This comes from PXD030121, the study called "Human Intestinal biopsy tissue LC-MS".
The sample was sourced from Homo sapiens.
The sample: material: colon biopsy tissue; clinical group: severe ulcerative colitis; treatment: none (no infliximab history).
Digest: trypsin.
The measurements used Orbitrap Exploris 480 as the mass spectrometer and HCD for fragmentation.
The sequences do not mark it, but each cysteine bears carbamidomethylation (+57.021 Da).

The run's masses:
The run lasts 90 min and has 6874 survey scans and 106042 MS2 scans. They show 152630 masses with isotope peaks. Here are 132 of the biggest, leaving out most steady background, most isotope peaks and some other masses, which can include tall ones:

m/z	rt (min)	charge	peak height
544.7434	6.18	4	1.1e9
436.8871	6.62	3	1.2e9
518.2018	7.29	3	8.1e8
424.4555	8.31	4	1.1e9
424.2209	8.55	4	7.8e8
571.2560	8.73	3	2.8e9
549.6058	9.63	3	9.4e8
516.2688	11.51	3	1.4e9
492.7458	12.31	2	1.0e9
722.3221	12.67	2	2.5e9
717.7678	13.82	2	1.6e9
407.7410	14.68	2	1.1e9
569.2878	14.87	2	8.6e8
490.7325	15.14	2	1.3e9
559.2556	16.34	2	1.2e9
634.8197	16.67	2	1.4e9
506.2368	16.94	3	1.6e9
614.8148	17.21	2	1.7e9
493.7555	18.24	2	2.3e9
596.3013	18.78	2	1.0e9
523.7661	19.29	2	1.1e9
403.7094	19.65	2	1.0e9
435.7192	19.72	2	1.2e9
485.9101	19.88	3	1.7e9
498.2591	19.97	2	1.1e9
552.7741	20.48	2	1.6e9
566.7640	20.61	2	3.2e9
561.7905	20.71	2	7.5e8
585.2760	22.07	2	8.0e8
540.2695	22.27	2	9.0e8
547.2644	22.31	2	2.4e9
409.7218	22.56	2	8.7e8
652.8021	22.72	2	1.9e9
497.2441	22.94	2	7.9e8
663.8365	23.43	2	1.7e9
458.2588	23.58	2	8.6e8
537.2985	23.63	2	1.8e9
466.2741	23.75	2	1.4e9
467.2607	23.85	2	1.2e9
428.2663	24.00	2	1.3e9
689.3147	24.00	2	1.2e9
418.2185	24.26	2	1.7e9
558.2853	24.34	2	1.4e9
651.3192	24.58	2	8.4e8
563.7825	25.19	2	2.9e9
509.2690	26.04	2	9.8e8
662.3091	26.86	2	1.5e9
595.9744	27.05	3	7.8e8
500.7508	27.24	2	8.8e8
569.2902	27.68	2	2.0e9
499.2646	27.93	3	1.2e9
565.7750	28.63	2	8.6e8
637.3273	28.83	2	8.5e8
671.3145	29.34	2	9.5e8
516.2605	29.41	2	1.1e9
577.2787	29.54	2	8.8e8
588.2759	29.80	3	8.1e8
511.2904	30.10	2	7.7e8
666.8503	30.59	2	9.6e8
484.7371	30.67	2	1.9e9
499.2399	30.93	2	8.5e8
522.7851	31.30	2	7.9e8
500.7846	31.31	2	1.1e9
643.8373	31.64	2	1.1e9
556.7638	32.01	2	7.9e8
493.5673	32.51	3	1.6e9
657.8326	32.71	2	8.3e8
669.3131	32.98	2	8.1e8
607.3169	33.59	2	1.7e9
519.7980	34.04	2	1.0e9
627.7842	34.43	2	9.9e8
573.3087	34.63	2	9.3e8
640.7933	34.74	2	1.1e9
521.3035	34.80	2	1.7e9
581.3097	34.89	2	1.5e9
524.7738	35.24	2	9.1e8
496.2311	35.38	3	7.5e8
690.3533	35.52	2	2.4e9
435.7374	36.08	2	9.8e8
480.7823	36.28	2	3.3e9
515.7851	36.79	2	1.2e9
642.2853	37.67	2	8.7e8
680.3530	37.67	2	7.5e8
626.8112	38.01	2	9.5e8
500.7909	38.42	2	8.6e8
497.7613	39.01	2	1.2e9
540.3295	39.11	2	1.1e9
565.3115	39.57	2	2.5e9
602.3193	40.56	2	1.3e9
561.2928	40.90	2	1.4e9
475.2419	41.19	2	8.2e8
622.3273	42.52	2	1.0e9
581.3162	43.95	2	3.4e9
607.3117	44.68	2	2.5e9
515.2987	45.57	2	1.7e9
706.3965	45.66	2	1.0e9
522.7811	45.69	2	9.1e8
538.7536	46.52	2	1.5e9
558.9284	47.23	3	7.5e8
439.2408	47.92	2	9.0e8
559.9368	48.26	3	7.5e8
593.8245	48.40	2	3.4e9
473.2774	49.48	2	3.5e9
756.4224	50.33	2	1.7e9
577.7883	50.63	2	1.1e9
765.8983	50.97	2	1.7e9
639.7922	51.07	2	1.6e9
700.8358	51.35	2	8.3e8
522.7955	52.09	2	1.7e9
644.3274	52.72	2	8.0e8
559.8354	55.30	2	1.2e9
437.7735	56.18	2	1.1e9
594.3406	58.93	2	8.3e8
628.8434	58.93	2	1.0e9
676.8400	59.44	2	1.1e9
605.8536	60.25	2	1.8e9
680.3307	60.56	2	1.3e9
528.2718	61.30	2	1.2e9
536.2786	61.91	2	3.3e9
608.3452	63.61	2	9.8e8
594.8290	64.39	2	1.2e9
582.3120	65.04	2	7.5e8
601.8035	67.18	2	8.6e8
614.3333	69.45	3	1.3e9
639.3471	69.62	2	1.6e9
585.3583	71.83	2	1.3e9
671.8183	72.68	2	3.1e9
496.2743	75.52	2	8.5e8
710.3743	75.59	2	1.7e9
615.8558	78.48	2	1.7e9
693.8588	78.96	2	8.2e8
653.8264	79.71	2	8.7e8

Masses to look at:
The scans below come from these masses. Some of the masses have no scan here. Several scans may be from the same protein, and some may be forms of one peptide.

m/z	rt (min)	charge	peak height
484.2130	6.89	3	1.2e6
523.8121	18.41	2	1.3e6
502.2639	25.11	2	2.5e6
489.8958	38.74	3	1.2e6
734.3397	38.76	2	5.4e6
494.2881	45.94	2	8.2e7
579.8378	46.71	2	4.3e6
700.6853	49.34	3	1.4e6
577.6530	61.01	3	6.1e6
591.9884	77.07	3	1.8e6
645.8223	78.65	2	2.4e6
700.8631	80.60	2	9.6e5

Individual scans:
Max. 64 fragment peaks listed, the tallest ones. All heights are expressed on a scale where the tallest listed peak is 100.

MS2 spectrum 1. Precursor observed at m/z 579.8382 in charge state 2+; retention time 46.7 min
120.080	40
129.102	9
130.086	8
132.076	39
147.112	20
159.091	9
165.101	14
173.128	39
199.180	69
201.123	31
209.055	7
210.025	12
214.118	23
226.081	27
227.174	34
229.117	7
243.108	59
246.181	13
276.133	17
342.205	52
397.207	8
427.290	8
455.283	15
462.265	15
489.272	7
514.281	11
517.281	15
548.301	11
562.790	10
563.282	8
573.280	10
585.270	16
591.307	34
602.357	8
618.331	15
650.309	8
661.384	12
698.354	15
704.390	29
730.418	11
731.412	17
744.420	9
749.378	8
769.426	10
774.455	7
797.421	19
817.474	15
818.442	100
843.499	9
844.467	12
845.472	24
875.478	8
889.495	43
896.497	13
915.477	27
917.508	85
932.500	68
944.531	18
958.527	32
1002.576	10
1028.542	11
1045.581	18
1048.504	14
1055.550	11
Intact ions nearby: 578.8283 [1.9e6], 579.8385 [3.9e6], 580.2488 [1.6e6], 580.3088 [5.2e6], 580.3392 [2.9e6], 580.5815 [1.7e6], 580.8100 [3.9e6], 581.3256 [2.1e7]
Assignments: [(199.180, "a2"), (932.500, "y8"), (342.205, "b3"), (591.307, "y5"), (227.174, "b2"), (704.390, "y6"), (915.477, "y8-NH3"), (147.112, "y1"), (1045.581, "y9"), (817.474, "y7"), (462.265, "y4"), (455.283, "b4"), (129.102, "y1-H2O"), (427.290, "a4"), (130.086, "y1-NH3")]
Likeliest peptide: ILDLIESGK[+43.0058]K [0.90]

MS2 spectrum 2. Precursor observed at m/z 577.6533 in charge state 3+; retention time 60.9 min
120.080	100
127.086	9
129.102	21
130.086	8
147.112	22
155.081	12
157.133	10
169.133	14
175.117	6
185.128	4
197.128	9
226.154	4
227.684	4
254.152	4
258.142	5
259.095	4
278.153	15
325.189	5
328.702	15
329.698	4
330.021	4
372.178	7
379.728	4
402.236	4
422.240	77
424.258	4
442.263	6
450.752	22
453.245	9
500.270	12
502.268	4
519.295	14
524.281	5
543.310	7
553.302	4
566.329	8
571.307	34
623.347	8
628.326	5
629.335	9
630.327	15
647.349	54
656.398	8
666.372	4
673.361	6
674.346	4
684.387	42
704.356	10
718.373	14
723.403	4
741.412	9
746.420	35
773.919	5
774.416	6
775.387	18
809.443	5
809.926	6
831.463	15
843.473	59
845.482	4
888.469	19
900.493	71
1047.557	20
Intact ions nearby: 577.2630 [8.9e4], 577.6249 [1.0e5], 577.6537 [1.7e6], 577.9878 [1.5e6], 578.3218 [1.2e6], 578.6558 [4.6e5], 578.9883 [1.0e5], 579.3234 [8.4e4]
Assignments: [(120.080, "F immonium"), (422.240, "y7++"), (900.493, "y8"), (843.473, "y7"), (647.349, "y5"), (684.387, "b6"), (746.420, "y6"), (571.307, "b5"), (147.112, "y1"), (450.752, "y8++"), (129.102, "y1-H2O"), (1047.557, "y9"), (888.469, "b8"), (831.463, "b7"), (630.327, "y5-NH3"), (278.153, "y2"), (169.133, "int(PV-CO)"), (519.295, "y4"), (155.081, "int(GP)"), (500.270, "int(KEEI)"), (157.133, "a2"), (127.086, "int(GP-CO)"), (453.245, "int(PVQQ)"), (197.128, "int(PV)"), (130.086, "y1-NH3"), (566.329, "int(PVQQI)"), (656.398, "a6"), (543.310, "a5"), (372.178, "int(EEI)"), (442.263, "b4"), (774.416, "y13++ M+1"), (773.919, "y13++"), (524.281, "y9++"), (258.142, "int(KE)"), (809.443, "y14++"), (502.268, "y4-NH3"), (666.372, "b6-H2O"), (553.302, "b5-H2O"), (185.128, "b2"), (424.258, "b4-H2O")]
Likeliest peptide: IAKEEIFGPVQQIMK [0.99]

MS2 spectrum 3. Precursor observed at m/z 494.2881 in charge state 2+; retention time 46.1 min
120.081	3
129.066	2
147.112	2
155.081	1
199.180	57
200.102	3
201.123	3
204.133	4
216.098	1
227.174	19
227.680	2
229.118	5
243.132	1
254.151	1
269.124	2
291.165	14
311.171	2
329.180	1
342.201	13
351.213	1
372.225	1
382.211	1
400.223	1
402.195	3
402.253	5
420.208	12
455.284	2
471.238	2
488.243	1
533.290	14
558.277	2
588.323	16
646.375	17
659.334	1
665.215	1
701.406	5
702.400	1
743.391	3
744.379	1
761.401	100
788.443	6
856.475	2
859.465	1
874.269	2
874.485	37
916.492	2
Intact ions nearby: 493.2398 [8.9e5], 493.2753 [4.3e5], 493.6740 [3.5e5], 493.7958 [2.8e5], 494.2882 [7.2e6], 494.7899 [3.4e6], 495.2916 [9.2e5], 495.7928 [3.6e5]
Relative to scan 1, the neutral mass is about 171.10 Da lighter. Recurring here: scan 1's b2, b3, b4 and y1. Moved by the same mass: that scan's y4 to 291.165 (y3 here), y5 to 420.208 (y4 here), y6 to 533.290 (y5 here), y7 to 646.375 (y6 here), y8 to 761.401 (y7 here).
Assignments: [(761.401, "y7"), (199.180, "a2"), (874.485, "y8"), (227.174, "b2"), (646.375, "y6"), (533.290, "y5"), (291.165, "y3"), (342.201, "b3"), (420.208, "y4"), (229.118, "int(LD)"), (204.133, "y2"), (201.123, "int(LD-CO)"), (743.391, "y7-H2O"), (402.195, "y4-H2O"), (856.475, "y8-H2O"), (147.112, "y1"), (455.284, "b4"), (243.132, "int(IE)"), (744.379, "y7-NH3")]
Likeliest peptide: ILDLIESGK [0.99]
Looks chimeric with: AGASLWGGLR [z=2] - b2 129.066, b3 200.102, y5 588.323, y6 701.406, y7 788.443, y9 916.492

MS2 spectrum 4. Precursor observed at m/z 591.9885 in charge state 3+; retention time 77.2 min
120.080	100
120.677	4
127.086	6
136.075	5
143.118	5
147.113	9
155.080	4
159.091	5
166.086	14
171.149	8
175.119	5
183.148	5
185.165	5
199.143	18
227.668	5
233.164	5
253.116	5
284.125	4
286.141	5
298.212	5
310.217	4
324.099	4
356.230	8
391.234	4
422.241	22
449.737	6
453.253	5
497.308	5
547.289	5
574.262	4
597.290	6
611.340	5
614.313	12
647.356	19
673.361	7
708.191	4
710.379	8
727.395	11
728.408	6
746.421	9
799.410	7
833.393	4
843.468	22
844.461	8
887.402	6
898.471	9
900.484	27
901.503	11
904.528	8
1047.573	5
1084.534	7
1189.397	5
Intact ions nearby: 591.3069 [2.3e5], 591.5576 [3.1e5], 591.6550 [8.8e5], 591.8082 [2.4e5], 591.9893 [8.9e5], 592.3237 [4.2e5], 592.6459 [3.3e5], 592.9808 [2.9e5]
Against scan 2, this peptide measures about 43.01 Da heavier. Shared peaks include that scan's y1, y5, y6, y7, y7++, y8 and y9. Shifted by that mass: that scan's b5 to 614.313, b6 to 727.395.
Assignments: [(120.080, "F immonium"), (900.484, "y8"), (843.468, "y7"), (422.241, "y7++"), (647.356, "y5"), (614.313, "b5"), (727.395, "b6"), (746.421, "y6"), (147.113, "y1"), (710.379, "b6-NH3"), (356.230, "b3"), (127.086, "int(GP-CO)"), (597.290, "b5-NH3"), (1047.573, "y9"), (391.234, "y3"), (155.080, "int(GP)")]
Likeliest peptide: IAK[+43.0058]EEIFGPVQQIMK [0.75]; or [+43.0058]-IAKEEIFGPVQQIMK [0.15]

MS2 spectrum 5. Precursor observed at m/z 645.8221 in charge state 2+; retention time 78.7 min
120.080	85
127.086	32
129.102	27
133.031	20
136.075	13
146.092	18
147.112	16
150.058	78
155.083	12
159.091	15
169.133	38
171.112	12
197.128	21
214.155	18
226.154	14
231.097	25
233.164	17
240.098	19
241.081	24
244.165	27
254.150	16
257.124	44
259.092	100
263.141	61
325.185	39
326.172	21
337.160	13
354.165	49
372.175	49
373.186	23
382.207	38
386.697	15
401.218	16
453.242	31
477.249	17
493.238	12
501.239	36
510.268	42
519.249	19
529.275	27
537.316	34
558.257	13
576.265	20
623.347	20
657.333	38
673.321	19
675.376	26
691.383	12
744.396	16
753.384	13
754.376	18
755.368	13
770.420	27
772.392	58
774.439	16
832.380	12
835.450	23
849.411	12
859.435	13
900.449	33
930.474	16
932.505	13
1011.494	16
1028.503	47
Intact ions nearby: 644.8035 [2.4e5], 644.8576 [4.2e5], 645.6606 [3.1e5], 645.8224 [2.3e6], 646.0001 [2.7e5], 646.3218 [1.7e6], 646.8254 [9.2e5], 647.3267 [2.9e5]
Assignments: [(259.092, "b2"), (120.080, "F immonium"), (150.058, "y1"), (263.141, "y2"), (772.392, "b7"), (372.175, "b3"), (354.165, "b3-H2O"), (1028.503, "b9"), (257.124, "int(QQ)"), (325.185, "int(PVQ)"), (382.207, "int(GPVQ)"), (169.133, "int(PV-CO)"), (501.239, "b4-H2O"), (900.449, "b8"), (127.086, "int(GP-CO)"), (453.242, "int(PVQQ)"), (231.097, "a2"), (241.081, "b2-H2O"), (373.186, "y3-H2O"), (197.128, "int(PV)"), (576.265, "b5"), (673.321, "b6"), (519.249, "b4"), (754.376, "b7-H2O"), (254.150, "int(GPV)"), (401.218, "int(FGPV)"), (744.396, "a7"), (558.257, "b5-H2O"), (755.368, "y7-NH3"), (155.083, "int(GP)")]
Likeliest peptide: EEIFGPVQQIM [0.99]

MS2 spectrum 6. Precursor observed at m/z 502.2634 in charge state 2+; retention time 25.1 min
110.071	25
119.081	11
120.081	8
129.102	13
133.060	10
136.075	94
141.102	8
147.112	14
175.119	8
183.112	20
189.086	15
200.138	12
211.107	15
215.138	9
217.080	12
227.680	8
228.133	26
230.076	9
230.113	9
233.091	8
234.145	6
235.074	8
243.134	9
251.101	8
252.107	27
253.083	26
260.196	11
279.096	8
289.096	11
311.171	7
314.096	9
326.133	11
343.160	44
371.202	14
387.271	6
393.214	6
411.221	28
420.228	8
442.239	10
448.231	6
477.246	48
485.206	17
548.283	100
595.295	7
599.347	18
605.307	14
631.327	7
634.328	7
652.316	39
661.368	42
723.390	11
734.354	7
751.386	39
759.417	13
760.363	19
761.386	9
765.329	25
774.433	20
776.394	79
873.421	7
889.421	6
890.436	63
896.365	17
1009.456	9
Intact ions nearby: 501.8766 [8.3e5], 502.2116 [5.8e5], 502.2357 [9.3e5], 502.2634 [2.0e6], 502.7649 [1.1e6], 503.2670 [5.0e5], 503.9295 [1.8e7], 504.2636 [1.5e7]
Assignments: [(548.283, "y5"), (776.394, "y7"), (890.436, "y8"), (477.246, "y4"), (343.160, "b3"), (661.368, "y6"), (228.133, "b2"), (211.107, "b2-NH3"), (147.112, "y1"), (129.102, "y1-H2O"), (200.138, "a2"), (289.096, "int(AGC)"), (326.133, "b3-NH3"), (260.196, "y2"), (420.228, "y3")]
Likeliest peptide: LNDLAGCIK [0.99]

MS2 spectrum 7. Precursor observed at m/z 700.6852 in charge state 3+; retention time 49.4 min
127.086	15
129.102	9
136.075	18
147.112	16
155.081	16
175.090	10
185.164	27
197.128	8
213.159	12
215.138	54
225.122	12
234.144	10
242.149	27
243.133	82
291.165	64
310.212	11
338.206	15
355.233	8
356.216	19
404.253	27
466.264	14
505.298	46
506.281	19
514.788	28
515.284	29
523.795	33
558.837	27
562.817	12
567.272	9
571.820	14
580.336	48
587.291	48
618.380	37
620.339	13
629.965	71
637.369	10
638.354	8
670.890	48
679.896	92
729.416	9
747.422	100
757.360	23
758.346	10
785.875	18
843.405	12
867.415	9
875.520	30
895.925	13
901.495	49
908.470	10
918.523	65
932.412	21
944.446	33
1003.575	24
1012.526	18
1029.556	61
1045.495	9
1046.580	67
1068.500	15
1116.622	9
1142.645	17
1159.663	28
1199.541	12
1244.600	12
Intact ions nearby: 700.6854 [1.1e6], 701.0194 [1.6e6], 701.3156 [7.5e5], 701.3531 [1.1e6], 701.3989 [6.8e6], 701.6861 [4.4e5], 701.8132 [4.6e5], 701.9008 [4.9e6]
Assignments: [(629.965, "y19+++"), (944.446, "y19++"), (185.164, "a2"), (757.360, "y15++"), (932.412, "y8"), (785.875, "y16++"), (136.075, "Y immonium"), (147.112, "y1"), (895.925, "y18++"), (1244.600, "y12"), (213.159, "b2"), (310.212, "b3"), (758.346, "y6"), (129.102, "y1-H2O"), (1045.495, "y9"), (867.415, "y17++")]
Likeliest peptide: IVPGYGPTAGAAISSHMDIDK [0.90]

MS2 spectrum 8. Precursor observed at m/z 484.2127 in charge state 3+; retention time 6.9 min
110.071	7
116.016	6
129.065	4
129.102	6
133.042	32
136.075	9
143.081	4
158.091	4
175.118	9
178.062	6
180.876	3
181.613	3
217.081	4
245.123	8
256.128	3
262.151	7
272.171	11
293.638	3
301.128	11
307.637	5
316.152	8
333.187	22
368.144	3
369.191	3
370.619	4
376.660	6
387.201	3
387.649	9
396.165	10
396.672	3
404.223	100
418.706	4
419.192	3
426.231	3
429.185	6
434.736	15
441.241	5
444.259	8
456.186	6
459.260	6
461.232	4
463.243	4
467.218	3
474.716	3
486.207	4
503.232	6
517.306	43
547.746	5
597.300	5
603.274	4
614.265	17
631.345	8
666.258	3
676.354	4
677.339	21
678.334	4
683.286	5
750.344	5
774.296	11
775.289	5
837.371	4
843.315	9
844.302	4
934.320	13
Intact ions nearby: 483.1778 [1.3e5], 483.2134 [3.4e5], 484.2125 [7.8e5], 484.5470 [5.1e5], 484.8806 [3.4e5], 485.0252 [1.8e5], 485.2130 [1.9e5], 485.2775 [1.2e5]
Assignments: [(404.223, "y4"), (517.306, "y5"), (133.042, "C(cam) immonium"), (333.187, "y3"), (677.339, "y6"), (614.265, "b5"), (934.320, "b7"), (774.296, "b6"), (301.128, "b2"), (387.649, "b6++"), (175.118, "y1"), (136.075, "Y immonium"), (245.123, "y2-NH3"), (110.071, "H immonium"), (262.151, "y2"), (429.185, "b3"), (307.637, "b5++"), (837.371, "y7"), (486.207, "b4"), (158.091, "y1-NH3"), (143.081, "int(AA)"), (419.192, "y7++"), (387.201, "y4-NH3")]
Likeliest peptide: YHQGQCCIAASR [0.99]

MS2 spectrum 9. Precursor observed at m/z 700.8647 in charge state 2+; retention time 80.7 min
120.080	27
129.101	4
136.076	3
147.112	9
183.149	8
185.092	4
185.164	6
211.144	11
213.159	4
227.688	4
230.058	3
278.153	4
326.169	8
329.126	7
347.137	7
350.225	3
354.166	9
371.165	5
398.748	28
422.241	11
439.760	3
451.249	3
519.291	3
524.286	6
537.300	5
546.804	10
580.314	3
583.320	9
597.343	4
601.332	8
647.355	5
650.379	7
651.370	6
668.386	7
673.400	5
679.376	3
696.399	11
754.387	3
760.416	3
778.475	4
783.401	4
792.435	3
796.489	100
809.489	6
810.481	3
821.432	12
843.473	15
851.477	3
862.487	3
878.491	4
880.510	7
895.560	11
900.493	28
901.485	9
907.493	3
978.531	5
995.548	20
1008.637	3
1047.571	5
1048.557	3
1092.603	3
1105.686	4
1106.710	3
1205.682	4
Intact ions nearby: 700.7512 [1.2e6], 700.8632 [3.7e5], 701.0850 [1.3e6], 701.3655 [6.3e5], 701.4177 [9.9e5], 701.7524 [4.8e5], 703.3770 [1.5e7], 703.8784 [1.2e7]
Relative to scan 2, the neutral mass is about 330.22 Da lighter. Recurring here: scan 2's y2, y4, y5, y7, y7++, y8, y9 and y9++. Shifted by that mass: scan 2's b6 to 354.166 (b3 here).
Assignments: [(900.493, "y8"), (120.080, "F immonium"), (843.473, "y7"), (422.241, "y7++"), (354.166, "b3"), (147.112, "y1"), (326.169, "a3"), (524.286, "y9++"), (647.355, "y5"), (1047.571, "y9"), (129.101, "y1-H2O"), (278.153, "y2"), (519.291, "y4"), (754.387, "b7")]
Likeliest peptide: [-18.0106]-EEIFGPVQQIMK [0.75]

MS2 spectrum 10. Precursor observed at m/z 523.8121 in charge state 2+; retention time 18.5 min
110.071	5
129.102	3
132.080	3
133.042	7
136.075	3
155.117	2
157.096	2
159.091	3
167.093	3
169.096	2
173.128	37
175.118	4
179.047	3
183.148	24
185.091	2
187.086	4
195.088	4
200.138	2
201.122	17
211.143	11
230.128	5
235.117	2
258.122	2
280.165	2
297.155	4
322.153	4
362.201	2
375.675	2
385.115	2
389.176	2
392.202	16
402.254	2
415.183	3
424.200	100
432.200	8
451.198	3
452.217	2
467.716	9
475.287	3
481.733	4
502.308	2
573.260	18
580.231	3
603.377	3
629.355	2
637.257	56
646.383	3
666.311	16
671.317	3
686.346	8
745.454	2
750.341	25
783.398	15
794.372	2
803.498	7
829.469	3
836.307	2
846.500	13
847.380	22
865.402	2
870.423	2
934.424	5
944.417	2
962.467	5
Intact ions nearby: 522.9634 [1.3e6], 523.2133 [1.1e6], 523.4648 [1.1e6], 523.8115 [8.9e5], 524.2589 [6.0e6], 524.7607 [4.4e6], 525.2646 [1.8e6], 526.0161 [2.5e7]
Assignments: [(173.128, "a2"), (201.122, "b2"), (846.500, "y7"), (646.383, "y5"), (129.102, "y1-H2O"), (829.469, "y7-NH3"), (475.287, "y4"), (362.201, "y3"), (629.355, "y5-NH3"), (745.454, "y6")]
Likeliest peptide: TVTVK[+43.0058]ISQK [0.75]

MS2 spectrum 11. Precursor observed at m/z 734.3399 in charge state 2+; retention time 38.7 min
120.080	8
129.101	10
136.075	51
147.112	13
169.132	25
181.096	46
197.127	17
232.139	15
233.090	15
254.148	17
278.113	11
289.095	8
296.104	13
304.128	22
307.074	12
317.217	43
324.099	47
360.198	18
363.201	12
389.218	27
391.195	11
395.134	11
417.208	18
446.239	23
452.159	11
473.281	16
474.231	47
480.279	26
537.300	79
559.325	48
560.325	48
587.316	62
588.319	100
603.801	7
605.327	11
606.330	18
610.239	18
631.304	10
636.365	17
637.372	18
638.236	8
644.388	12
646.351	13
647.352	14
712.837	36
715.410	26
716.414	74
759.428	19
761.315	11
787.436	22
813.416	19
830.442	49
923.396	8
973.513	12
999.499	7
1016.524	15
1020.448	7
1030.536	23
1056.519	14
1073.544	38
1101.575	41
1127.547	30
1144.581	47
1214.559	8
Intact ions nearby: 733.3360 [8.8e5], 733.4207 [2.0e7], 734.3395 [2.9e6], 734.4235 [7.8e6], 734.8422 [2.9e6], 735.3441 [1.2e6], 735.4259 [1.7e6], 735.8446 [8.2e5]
Assignments: [(136.075, "Y immonium"), (830.442, "y7"), (324.099, "b2"), (1144.581, "y10"), (1073.544, "y9"), (1127.547, "y10-NH3"), (813.416, "y7-NH3"), (610.239, "a5"), (360.198, "y3"), (473.281, "y4"), (1016.524, "y8"), (232.139, "y2"), (1056.519, "y9-NH3"), (296.104, "a2"), (395.134, "b3"), (452.159, "b4"), (638.236, "b5"), (289.095, "int(CAG)"), (999.499, "y8-NH3")]
Likeliest peptide: YCAGWADK[+43.0058]IQGR [0.90]

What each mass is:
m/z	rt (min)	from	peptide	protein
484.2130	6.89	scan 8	YHQGQCCIAASR	ALDH1A1
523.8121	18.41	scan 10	TVTVK[+43.0058]ISQK (uncertain)	ALDH1A1, if the peptide is right
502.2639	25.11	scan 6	LNDLAGCIK	ALDH1A1
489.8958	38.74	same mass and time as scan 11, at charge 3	YCAGWADK[+43.0058]IQGR	ALDH1A1
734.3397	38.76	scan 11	YCAGWADK[+43.0058]IQGR	ALDH1A1
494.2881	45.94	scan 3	ILDLIESGK	ALDH1A1
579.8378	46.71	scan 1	ILDLIESGK[+43.0058]K	ALDH1A1
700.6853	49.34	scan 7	IVPGYGPTAGAAISSHMDIDK	ALDH1A1
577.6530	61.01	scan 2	IAKEEIFGPVQQIMK	ALDH1A1
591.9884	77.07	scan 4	IAK[+43.0058]EEIFGPVQQIMK (site uncertain)	ALDH1A1
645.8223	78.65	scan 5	EEIFGPVQQIM	ALDH1A1
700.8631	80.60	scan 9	[-18.0106]-EEIFGPVQQIMK (uncertain)	ALDH1A1, if the peptide is right

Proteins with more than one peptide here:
- Scans 1, 2, 3, 4, 5, 6, 7, 8 and 11: 8 peptides of Aldehyde dehydrogenase 1A1 (ALDH1A1, P00352). These scans cover residues 120-128, 132-143, 221-241, 297-308, 354-363 and 396-410 of its 501 residues. Scans 9 and 10 may belong here too.